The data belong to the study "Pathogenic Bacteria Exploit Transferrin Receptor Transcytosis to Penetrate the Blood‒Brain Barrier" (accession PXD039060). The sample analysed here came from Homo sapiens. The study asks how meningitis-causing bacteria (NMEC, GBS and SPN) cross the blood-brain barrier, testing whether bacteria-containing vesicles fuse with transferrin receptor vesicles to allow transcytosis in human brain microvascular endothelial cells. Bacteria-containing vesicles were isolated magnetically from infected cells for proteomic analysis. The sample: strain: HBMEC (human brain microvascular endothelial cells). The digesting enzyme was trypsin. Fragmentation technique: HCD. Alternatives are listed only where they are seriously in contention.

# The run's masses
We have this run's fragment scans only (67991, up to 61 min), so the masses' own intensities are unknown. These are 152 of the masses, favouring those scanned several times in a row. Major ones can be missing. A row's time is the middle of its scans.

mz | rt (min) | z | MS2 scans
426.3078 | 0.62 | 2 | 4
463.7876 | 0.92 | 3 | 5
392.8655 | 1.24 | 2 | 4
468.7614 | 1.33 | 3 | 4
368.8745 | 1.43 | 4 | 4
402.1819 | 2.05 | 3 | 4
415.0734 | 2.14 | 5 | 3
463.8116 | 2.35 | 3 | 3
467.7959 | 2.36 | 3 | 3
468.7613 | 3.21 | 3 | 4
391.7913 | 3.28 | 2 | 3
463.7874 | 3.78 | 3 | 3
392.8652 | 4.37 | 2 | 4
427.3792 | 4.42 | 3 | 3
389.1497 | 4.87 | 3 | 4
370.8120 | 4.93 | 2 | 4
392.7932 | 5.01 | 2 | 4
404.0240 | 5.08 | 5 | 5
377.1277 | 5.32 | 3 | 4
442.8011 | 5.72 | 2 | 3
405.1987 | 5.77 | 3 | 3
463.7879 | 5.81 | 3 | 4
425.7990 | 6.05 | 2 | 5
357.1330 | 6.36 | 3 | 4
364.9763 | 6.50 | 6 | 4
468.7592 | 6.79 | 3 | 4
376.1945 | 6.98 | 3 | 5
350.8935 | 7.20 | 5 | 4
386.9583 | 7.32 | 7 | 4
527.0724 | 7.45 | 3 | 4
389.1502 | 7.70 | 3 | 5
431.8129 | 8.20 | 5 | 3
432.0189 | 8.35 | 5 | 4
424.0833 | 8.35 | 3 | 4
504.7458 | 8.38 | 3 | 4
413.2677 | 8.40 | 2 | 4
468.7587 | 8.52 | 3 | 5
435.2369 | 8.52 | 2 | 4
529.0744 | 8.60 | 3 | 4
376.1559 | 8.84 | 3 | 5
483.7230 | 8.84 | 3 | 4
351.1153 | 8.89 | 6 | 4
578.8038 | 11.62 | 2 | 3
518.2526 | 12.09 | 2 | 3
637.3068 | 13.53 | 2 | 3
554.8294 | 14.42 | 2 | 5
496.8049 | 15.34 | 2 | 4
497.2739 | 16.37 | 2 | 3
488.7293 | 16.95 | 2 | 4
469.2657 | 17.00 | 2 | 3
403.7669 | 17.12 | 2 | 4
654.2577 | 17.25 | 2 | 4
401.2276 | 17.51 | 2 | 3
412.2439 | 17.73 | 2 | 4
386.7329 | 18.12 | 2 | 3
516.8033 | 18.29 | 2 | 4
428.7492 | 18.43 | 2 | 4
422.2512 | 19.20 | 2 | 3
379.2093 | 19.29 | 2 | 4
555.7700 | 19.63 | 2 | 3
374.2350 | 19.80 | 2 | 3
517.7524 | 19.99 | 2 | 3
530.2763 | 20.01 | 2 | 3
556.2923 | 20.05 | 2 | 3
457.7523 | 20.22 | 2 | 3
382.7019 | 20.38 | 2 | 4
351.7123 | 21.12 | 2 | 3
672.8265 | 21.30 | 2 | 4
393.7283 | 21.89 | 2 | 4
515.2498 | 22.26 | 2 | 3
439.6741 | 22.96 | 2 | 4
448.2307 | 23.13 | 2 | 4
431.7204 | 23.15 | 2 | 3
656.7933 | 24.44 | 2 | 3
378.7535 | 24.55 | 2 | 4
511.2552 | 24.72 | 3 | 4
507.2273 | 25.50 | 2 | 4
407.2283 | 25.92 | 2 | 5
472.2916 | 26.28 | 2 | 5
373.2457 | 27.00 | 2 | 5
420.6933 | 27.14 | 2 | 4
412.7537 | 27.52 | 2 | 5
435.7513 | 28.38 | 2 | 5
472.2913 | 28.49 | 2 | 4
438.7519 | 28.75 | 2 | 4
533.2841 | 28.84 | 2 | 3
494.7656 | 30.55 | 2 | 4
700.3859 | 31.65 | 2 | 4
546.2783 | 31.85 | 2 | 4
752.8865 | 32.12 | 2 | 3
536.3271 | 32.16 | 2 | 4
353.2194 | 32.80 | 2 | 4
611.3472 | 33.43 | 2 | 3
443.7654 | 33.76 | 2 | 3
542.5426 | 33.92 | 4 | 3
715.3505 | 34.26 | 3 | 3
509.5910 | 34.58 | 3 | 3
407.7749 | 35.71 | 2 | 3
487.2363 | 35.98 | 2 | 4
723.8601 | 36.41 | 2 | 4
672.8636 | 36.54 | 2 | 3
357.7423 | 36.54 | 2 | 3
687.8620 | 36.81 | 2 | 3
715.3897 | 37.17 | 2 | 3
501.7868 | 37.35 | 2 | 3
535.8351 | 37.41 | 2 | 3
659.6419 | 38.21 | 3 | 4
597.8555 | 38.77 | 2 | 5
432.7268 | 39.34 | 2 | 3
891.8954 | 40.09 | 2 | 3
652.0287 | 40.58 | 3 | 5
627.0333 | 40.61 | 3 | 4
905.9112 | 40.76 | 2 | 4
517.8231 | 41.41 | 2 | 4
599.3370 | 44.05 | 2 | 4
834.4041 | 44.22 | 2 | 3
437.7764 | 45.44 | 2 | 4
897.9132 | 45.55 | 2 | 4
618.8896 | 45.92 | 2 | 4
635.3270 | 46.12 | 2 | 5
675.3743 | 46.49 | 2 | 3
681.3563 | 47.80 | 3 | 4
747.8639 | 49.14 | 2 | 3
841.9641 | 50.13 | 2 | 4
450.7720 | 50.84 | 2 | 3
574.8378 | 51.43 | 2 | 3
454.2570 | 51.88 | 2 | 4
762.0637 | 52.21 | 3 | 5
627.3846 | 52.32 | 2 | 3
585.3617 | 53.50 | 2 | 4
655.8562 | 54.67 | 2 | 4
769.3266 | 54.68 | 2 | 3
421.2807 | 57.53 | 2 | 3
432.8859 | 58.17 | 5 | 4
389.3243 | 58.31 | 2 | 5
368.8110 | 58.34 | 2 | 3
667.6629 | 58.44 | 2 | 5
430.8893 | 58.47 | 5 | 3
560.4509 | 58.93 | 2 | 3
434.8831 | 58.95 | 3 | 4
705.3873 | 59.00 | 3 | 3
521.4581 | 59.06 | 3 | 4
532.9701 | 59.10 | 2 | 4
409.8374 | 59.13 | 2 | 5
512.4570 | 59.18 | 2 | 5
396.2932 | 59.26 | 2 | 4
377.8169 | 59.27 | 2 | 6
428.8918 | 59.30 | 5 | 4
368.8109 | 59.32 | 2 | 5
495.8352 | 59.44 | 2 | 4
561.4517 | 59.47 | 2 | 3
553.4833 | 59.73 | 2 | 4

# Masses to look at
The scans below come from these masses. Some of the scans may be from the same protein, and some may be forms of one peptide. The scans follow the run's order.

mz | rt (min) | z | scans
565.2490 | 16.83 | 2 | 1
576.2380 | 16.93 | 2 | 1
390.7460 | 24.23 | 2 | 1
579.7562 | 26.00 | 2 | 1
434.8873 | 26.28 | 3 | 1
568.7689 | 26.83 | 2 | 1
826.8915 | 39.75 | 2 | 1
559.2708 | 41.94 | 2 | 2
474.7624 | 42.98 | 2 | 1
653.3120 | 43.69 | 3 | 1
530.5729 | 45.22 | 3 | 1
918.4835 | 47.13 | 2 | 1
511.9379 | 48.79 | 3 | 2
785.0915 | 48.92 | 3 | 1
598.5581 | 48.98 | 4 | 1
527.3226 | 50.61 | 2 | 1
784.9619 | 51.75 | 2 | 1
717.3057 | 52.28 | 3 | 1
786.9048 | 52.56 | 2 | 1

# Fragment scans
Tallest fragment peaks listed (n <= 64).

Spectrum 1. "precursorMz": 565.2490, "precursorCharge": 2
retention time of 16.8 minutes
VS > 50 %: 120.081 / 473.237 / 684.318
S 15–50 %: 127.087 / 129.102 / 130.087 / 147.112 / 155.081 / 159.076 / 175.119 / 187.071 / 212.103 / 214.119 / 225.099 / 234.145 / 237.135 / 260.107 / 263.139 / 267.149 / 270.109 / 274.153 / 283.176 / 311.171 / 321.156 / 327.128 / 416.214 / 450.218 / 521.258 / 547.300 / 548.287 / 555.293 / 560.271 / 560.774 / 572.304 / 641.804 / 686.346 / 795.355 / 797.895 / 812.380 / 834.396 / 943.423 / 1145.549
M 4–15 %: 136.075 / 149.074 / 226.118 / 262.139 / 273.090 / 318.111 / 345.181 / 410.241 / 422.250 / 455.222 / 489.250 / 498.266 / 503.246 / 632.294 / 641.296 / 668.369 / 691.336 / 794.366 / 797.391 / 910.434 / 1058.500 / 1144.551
Interpretation: DAMQYASESK (confidence 0.99)
Ion assignments: y1-H2O (129.102), y1-NH3 (130.087), imm. Y (136.075), y1 (147.112), a2 (159.076), b2 (187.071), y2 (234.145), b3 (318.111), y3-H2O (345.181), y4 (450.218), y5-H2O (503.246), y5 (521.258), y6 (684.318), y7-H2O (794.366), y7-NH3 (795.355), y7 (812.380), y8 (943.423)

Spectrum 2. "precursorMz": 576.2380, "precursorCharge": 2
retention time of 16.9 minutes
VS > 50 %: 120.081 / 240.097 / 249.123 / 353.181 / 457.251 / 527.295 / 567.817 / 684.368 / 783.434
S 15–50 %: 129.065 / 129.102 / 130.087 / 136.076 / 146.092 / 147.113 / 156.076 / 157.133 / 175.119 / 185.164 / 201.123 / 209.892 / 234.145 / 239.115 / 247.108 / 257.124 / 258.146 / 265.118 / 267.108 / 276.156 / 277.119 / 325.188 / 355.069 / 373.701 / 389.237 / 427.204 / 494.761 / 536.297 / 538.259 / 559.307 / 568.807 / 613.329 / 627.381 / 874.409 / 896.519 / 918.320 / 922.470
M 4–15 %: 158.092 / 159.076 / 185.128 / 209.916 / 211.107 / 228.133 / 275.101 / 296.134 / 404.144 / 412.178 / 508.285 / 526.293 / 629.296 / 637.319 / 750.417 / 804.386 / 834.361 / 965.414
Interpretation: DAMQYASESK + a sodium ion in place of a proton (+21.982 Da) (site open) (confidence 0.40); else other (confidence 0.60)
Ion assignments: y1-H2O (129.102), y1-NH3 (130.087), imm. Y (136.076), y1 (147.113), a2 (159.076), y2 (234.145), y7 (834.361)

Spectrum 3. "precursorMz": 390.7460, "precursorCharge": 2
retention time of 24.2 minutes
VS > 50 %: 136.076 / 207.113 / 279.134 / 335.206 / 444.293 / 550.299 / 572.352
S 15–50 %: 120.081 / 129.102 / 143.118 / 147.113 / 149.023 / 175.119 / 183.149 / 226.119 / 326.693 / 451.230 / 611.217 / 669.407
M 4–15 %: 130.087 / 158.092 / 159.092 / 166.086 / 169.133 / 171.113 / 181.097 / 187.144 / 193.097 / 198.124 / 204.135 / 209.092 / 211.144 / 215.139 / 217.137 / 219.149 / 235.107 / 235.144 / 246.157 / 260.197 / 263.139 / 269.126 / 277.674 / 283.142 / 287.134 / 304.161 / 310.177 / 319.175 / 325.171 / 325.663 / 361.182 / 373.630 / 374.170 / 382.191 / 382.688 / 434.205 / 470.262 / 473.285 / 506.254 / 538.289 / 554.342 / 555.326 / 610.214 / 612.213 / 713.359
Interpretation: KAGHLVR (confidence 0.60); else KAHGLVR (confidence 0.15); else other (confidence 0.25)
Two adjacent residues could be the other way round.
Ion assignments under the best match: y1-NH3 (158.092), y1 (175.119), y6++ (326.693)

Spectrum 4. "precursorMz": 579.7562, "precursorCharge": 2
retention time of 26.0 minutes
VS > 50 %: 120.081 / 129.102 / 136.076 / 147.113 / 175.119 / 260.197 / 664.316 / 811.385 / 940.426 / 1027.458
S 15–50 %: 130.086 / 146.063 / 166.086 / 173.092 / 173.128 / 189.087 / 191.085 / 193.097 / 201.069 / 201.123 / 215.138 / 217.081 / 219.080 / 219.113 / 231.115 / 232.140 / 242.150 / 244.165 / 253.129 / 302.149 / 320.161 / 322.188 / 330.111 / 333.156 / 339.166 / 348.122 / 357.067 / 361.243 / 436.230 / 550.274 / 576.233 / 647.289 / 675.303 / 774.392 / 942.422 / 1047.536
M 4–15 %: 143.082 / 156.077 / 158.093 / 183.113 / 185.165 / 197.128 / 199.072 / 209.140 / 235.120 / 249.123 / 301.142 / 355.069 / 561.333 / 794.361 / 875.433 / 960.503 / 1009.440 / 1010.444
Interpretation: MSEFNNNFR (confidence 0.99)
Ion assignments: imm. F (120.081), y1-NH3 (158.093), y1 (175.119), internal-SE-CO (189.087), a2 (191.085), internal-SE-H2O (199.072), b2-H2O (201.069), internal-SE (217.081), b2 (219.080), y2 (322.188), b3-H2O (330.111), b3 (348.122), y3 (436.230), y4 (550.274), y5-NH3 (647.289), y5 (664.316), y6-NH3 (794.361), y6 (811.385), y7 (940.426), y8-H2O (1009.440), y8-H2O isotope (1010.444), y8 (1027.458)

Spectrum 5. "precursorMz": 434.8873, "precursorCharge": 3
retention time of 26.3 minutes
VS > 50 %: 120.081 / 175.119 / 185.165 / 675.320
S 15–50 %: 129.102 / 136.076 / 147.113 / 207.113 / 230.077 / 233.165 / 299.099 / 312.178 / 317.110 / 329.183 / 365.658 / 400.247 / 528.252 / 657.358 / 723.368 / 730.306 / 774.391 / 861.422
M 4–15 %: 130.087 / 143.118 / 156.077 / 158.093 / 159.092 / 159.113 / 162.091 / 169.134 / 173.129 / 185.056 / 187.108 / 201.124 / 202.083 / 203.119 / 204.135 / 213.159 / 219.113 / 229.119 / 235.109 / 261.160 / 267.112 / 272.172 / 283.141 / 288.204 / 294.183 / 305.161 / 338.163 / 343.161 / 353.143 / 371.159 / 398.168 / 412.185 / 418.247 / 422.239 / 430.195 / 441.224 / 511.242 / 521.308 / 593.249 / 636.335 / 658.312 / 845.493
Interpretation: VLDNSVFSEHR (confidence 0.99)
Ion assignments: imm. F (120.081), y1-NH3 (158.093), internal-SV-CO (159.113), y1 (175.119), a2 (185.165), internal-SV (187.108), internal-LD-CO (201.124), internal-NS (202.083), internal-FS-CO (207.113), b2 (213.159), internal-LD (229.119), internal-DN (230.077), internal-FS (235.109), internal-DNS-H2O (299.099), y2 (312.178), internal-DNS (317.110), y5++ (338.163), internal-LDN (343.161), internal-LDNS (430.195), y3 (441.224), y4 (528.252), y5 (675.320), y6 (774.391), y7 (861.422)

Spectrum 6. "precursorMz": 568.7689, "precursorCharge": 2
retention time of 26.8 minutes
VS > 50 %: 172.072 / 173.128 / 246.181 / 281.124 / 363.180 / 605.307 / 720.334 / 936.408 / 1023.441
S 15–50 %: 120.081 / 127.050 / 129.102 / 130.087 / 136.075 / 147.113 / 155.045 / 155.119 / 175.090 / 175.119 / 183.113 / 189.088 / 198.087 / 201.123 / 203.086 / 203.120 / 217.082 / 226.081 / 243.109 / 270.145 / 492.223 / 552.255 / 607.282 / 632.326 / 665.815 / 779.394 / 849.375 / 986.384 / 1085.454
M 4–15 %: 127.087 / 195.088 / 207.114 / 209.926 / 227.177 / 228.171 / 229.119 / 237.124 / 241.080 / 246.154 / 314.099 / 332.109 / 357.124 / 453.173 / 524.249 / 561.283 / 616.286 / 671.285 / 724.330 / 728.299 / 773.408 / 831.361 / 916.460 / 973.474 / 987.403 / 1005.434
Interpretation: LSSEDIEGMR (confidence 0.99)
Ion assignments: a2 (173.128), y1 (175.119), b2-H2O (183.113), b2 (201.123), b3-H2O (270.145), internal-SED-H2O (314.099), internal-SED (332.109), y3 (363.180), y4 (492.223), y5 (605.307), y6 (720.334), y7 (849.375), y8 (936.408), y9-H2O (1005.434), y9 (1023.441)

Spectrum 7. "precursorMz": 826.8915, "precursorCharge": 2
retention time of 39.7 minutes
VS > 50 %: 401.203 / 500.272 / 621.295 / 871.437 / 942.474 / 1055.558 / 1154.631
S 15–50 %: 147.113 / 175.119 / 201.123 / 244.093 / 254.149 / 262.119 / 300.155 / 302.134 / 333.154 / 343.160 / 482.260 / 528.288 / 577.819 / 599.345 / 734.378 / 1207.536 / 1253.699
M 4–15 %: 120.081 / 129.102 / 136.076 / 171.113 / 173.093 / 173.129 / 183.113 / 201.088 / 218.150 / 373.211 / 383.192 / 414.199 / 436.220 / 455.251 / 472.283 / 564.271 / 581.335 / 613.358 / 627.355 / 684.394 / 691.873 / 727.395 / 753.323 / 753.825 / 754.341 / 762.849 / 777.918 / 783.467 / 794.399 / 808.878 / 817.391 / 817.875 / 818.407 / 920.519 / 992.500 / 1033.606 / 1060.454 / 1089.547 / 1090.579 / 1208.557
Interpretation: FNALFAQGNYSEAAK + a sodium ion in place of a proton (+21.982 Da) (site open) (confidence 0.40); else other (confidence 0.60)
Ion assignments: imm. F (120.081), y1-H2O (129.102), imm. Y (136.076), y1 (147.113), y2-NH3 (201.123), y2 (218.150), b2 (262.119), b3 (333.154), prec-H2O++ (817.875), y11 (1207.536)

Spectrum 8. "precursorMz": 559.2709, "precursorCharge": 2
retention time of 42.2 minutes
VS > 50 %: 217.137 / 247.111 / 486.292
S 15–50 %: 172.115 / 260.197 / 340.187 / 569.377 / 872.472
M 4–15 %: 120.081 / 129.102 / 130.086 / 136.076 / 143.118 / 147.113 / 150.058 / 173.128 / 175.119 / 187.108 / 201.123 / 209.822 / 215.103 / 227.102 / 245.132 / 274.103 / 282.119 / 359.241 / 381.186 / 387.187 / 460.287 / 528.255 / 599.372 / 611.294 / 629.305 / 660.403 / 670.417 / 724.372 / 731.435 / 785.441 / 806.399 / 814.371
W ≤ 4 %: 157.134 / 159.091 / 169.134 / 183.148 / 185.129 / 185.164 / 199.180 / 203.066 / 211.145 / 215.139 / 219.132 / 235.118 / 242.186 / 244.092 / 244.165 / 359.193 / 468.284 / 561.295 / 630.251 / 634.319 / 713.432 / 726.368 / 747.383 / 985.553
Interpretation: SGHVFTIEPM (confidence 0.99)
Ion assignments: imm. F (120.081), y1 (150.058), y2 (247.111), b3 (282.119), b4 (381.186), b5 (528.255), b6-H2O (611.294), b6 (629.305), b7-H2O (724.372)

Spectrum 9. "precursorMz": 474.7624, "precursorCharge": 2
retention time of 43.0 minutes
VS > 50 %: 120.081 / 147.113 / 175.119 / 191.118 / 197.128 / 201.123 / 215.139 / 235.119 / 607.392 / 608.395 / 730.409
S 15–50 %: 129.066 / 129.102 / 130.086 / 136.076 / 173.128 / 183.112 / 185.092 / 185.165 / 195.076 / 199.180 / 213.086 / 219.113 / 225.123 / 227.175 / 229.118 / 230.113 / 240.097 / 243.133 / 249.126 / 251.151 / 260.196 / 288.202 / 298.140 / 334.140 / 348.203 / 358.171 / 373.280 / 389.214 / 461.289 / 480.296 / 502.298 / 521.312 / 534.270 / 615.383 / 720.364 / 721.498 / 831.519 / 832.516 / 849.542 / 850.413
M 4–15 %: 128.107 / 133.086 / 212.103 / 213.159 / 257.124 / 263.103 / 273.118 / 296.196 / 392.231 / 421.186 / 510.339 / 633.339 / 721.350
Interpretation: AFDLIVDR (confidence 0.98)
Ion assignments: imm. F (120.081), y1 (175.119), a2 (191.118), b2 (219.113), y2-NH3 (273.118), b3 (334.140), y3 (389.214), y4 (502.298), y5 (615.383), y6 (730.409)

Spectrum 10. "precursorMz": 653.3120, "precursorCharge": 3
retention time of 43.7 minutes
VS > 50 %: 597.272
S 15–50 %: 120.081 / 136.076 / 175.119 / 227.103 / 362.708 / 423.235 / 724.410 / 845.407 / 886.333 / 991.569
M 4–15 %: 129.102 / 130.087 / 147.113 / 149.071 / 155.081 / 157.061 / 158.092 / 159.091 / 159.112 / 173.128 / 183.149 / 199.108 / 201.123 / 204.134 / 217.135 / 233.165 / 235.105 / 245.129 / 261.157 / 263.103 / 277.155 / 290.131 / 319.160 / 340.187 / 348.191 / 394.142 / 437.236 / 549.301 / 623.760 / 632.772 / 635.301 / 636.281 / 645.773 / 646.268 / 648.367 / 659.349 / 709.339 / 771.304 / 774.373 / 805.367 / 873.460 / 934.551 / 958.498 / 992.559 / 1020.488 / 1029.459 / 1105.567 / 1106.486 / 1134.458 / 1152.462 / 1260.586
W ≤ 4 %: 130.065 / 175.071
Interpretation: SDPELGVEEEPFHTIMK (confidence 0.60); else other (confidence 0.40)
Ion assignments: imm. F (120.081), y1-H2O (129.102), y1-NH3 (130.087), y1 (147.113), a2 (175.071), y7++ (437.236), y7 (873.460), y10 (1260.586)

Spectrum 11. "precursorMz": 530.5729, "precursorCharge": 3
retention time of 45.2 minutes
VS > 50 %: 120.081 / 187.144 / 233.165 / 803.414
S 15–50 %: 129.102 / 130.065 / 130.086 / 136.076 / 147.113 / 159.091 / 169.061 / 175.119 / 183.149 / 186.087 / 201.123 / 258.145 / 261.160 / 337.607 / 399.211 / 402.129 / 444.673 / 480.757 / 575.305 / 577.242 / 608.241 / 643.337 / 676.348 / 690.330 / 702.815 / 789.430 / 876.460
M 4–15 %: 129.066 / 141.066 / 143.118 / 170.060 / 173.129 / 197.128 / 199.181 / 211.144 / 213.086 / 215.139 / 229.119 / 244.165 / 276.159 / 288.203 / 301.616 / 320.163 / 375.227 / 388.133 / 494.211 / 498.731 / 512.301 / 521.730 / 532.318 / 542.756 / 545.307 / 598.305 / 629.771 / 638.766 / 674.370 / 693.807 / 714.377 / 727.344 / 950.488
Interpretation: GQFSTDELVAEVEK + a calcium ion in place of two protons (+37.947 Da) (site open) (confidence 0.40); else other (confidence 0.60)
Ion assignments: imm. F (120.081), y1-H2O (129.102), y1-NH3 (130.086), y1 (147.113), b2-NH3 (169.061), b2 (186.087), y2-H2O (258.145), y2 (276.159), y3 (375.227), y5 (575.305), y6 (674.370), y12-H2O++ (693.807), y12++ (702.815)

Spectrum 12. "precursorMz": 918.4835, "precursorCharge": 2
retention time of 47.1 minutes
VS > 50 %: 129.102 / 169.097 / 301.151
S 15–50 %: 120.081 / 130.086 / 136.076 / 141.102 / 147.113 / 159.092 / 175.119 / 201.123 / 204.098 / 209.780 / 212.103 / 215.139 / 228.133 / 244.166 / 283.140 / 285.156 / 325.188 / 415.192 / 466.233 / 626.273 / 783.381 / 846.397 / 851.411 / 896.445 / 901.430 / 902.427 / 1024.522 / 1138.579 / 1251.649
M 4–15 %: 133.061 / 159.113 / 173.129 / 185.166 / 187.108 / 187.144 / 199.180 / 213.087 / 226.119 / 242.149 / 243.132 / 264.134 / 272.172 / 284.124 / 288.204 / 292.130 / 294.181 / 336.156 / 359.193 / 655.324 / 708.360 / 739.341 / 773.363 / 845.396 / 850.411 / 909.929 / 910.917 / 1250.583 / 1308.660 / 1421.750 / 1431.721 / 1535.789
Interpretation: FQEHLQLQNLGINPAN (confidence 0.90)
Ion assignments: imm. F (120.081), y1 (133.061), y2 (204.098), y3-H2O (283.140), y3-NH3 (284.124), internal-NLG (285.156), y3 (301.151), internal-INP (325.188), y4 (415.192), b5 (655.324), b6 (783.381), b8 (1024.522), b9 (1138.579), b10 (1251.649), b11 (1308.660), b12 (1421.750), b13 (1535.789)

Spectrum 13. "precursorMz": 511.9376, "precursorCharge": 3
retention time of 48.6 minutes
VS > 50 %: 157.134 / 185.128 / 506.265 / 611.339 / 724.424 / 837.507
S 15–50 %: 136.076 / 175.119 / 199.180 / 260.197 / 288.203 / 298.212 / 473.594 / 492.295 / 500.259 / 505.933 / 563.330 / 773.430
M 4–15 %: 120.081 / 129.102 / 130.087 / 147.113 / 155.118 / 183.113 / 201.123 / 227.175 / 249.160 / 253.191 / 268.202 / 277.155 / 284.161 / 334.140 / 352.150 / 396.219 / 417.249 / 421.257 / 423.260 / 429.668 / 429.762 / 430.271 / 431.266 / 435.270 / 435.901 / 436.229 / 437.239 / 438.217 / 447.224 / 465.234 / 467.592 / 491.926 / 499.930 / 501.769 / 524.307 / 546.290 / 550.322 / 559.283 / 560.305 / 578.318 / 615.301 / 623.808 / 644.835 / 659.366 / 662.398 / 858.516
Interpretation: DILLRPELEELR plus a calcium ion in place of two protons (+37.947 Da), site not determined (confidence 0.30); else other (confidence 0.70)
Ion assignments: y1 (175.119), a2 (201.123), y2 (288.203), y3 (417.249), y10+++ (435.901), b7++ (438.217), y11+++ (473.594), prec-H2O+++ (505.933), prec-NH3+++ (506.265), y4 (546.290), b9++ (559.283), b10-NH3++ (615.301), b10++ (623.808), y10-NH3++ (644.835), y5 (659.366)

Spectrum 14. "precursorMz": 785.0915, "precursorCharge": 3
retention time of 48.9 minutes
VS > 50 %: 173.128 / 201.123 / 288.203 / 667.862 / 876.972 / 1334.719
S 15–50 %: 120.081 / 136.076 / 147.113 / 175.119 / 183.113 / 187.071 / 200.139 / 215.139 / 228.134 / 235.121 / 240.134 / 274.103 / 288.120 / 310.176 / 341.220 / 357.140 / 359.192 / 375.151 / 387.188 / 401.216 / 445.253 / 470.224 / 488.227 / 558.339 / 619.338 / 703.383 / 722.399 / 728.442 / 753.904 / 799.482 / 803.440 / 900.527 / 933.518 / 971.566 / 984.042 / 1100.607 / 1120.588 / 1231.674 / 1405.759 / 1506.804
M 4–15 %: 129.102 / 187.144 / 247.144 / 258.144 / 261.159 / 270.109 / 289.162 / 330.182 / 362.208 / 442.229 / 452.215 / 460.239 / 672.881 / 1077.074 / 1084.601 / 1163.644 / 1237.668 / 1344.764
Interpretation: ISGETIFVTAPHEATAGIIGVNR (confidence 0.99)
Ion assignments: imm. F (120.081), a2 (173.128), y1 (175.119), b2-H2O (183.113), internal-GE (187.071), internal-TI-CO (187.144), b2 (201.123), internal-TI (215.139), internal-PH (235.121), b3-H2O (240.134), internal-FV (247.144), b3 (258.144), internal-IF (261.159), internal-GET-H2O (270.109), internal-SGE (274.103), internal-GET (288.120), y2 (289.162), internal-GIIG (341.220), a4 (359.192), internal-TIF (362.208), internal-SGET (375.151), b4 (387.188), y4 (445.253), b5-H2O (470.224), y5 (558.339), y12++ (619.338), y13++ (667.862), y14++ (703.383), y7 (728.442), y15++ (753.904), y8 (799.482), y16++ (803.440), y17++ (876.972), y9 (900.527), y18++ (933.518), y10 (971.566), y19++ (984.042), y21++ (1077.074), y11 (1100.607), y22++ (1120.588), y12 (1237.668), y13 (1334.719), y14 (1405.759), y15 (1506.804)

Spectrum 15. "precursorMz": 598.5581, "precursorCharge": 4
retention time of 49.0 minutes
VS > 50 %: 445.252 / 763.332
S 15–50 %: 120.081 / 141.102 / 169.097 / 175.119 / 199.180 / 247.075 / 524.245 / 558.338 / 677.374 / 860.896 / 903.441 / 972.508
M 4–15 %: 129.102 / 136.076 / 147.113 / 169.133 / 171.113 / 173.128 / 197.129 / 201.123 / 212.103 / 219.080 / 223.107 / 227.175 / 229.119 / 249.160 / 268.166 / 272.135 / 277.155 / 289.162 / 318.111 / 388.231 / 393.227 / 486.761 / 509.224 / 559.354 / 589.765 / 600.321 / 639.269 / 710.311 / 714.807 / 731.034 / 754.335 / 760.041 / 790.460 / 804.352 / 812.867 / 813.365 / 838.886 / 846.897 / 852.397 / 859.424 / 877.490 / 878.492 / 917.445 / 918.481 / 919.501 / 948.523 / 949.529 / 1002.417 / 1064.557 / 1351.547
Interpretation: ISGETIFVTAPHEATAGIIGVNR + a calcium ion in place of two protons (+37.947 Da) (site open) (confidence 0.40); else other (confidence 0.60)
Ion assignments: imm. F (120.081), a2 (173.128), y1 (175.119), b2 (201.123), y2-NH3 (272.135), y2 (289.162), y3 (388.231), y4 (445.252), y5 (558.338), y21+++ (731.034), y22+++ (760.041), b17++ (860.896), b18++ (917.445)

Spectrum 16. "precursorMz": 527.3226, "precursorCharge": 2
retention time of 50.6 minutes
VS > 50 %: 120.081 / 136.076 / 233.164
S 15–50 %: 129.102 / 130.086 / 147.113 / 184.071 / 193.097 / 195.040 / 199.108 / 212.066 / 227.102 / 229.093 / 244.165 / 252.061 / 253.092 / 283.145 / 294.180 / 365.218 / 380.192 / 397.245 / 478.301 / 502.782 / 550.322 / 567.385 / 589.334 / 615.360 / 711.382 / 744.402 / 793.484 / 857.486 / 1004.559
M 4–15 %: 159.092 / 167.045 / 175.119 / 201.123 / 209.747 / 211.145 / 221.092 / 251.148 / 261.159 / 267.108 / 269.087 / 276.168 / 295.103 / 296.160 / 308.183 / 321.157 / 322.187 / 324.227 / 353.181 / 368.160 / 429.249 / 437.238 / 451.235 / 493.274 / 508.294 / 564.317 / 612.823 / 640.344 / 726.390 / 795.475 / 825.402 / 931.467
Interpretation: LFPEPLLPK (confidence 0.95)
Ion assignments: imm. F (120.081), y1-H2O (129.102), y1-NH3 (130.086), y1 (147.113), a2 (233.164), y2 (244.165), b2 (261.159), internal-PLL (324.227), y7++ (397.245), internal-PEPL (437.238), internal-PEPLL (550.322), y5 (567.385), y7 (793.484)
Probable second peptide in the scan: NNGAGYFLEHLAFK, 3+, precursor 527.60. Ions: b2 (229.093), y2 (294.180), y3 (365.218), y4 (478.301), y5 (615.360), y6 (744.402), y7 (857.486), y8 (1004.559)

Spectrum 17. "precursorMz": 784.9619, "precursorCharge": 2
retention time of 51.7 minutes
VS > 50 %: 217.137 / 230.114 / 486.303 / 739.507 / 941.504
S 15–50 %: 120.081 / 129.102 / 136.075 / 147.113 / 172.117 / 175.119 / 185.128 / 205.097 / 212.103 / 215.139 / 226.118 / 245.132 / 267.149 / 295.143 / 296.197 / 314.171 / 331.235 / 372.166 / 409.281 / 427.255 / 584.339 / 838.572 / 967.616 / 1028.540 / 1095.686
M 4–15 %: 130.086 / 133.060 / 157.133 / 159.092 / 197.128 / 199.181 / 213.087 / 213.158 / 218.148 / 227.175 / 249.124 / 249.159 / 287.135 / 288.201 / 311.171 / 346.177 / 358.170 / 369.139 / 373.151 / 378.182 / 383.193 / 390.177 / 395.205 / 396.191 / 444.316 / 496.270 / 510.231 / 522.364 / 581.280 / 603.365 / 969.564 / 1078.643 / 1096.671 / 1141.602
Interpretation: MLTQQEVPVVILAK (confidence 0.99)
Ion assignments: y1-H2O (129.102), y1-NH3 (130.086), y1 (147.113), a2 (217.137), y2 (218.148), b2 (245.132), internal-VPV (296.197), y3 (331.235), b3 (346.177), internal-TQQ (358.170), internal-PVVI (409.281), y4 (444.316), internal-PVVIL (522.364), y11-H2O++ (603.365), y7 (739.507), y8 (838.572), y9 (967.616), y10-NH3 (1078.643), y10 (1095.686)

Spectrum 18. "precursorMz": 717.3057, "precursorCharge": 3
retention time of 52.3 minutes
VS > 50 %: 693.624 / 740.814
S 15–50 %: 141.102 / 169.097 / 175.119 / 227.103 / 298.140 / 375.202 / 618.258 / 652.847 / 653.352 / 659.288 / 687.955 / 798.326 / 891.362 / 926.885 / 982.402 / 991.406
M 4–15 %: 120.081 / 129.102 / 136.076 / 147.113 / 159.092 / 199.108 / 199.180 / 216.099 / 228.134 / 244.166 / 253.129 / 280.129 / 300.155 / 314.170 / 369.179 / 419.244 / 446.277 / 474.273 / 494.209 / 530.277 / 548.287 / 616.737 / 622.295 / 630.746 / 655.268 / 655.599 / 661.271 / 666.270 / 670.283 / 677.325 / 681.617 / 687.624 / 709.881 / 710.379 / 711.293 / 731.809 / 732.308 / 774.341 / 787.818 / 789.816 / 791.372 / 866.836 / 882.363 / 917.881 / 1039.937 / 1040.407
Interpretation: no confident match

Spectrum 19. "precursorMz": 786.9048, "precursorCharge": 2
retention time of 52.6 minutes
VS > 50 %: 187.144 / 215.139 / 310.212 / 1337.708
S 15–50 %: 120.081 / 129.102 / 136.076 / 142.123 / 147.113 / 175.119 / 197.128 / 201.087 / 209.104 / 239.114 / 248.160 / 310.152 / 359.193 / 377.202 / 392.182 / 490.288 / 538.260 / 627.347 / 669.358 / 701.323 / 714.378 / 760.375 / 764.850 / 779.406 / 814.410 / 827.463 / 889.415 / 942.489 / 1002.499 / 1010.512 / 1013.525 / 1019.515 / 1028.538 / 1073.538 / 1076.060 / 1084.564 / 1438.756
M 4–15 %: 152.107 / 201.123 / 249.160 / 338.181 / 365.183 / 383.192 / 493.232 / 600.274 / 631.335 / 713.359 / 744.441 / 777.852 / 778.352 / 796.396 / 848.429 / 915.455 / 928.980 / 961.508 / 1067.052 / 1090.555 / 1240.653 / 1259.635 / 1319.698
Interpretation: EALSVALEEAQAWR (confidence 0.99)
Ion assignments: y1 (175.119), b2 (201.087), b4-H2O (383.192), y5 (631.335), y6 (760.375), y7 (889.415), b9 (942.489), y8 (1002.499), b10 (1013.525), y9 (1073.538), y11 (1259.635)

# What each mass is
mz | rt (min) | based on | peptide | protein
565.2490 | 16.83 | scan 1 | DAMQYASESK | CLTC
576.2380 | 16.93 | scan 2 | DAMQYASESK and a sodium ion in place of a proton (+21.982 Da), position not fixed by the fragments (only a guess) | CLTC, if the peptide is right
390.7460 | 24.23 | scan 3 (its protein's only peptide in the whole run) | KAGHLVR (uncertain) | BBX, if the peptide is right (rests on one peptide)
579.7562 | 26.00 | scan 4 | MSEFNNNFR | CD63
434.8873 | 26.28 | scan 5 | VLDNSVFSEHR | CLTC (or a close relative)
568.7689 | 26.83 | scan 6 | LSSEDIEGMR | METAP1
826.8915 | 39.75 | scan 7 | FNALFAQGNYSEAAK with a sodium ion in place of a proton (+21.982 Da) (unlocalised) (only a guess) | CLTC, if the peptide is right
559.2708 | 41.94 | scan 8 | SGHVFTIEPM | METAP1
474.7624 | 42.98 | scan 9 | AFDLIVDR | NDUFB10
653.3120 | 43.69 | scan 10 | SDPELGVEEEPFHTIMK (uncertain) | NCAPD2, if the peptide is right
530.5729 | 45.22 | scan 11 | GQFSTDELVAEVEK + a calcium ion in place of two protons (+37.947 Da) (site open) (only a guess) | CLTC (or a close relative), if the peptide is right
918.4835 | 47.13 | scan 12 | FQEHLQLQNLGINPAN | CLTC
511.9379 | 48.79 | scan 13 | DILLRPELEELR with a calcium ion in place of two protons (+37.947 Da); the site is not settled (only a guess) | CYB5R3, if the peptide is right
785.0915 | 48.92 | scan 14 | ISGETIFVTAPHEATAGIIGVNR | CLTC
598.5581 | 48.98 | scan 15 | ISGETIFVTAPHEATAGIIGVNR + a calcium ion in place of two protons (+37.947 Da) (site open) (only a guess) | CLTC, if the peptide is right
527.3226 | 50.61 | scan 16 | LFPEPLLPK | MICAL3
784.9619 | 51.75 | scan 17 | MLTQQEVPVVILAK | LARS2
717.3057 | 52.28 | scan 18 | unknown | -
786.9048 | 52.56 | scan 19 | EALSVALEEAQAWR | GRB7

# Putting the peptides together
- Scans 1, 5, 12 and 14: 4 peptides of Clathrin heavy chain 1 (CLTC, Q00610). These scans cover residues 9-24, 298-320, 1012-1022 and 1536-1545 of its 1675 residues. 1 of the peptides could also come from a close relative. Scans 2, 7, 11 and 15 may belong here too.
- Scans 6 and 8: 2 peptides of Methionine aminopeptidase 1 (METAP1, P53582). These scans cover residues 131-140 and 320-329 of its 386 residues.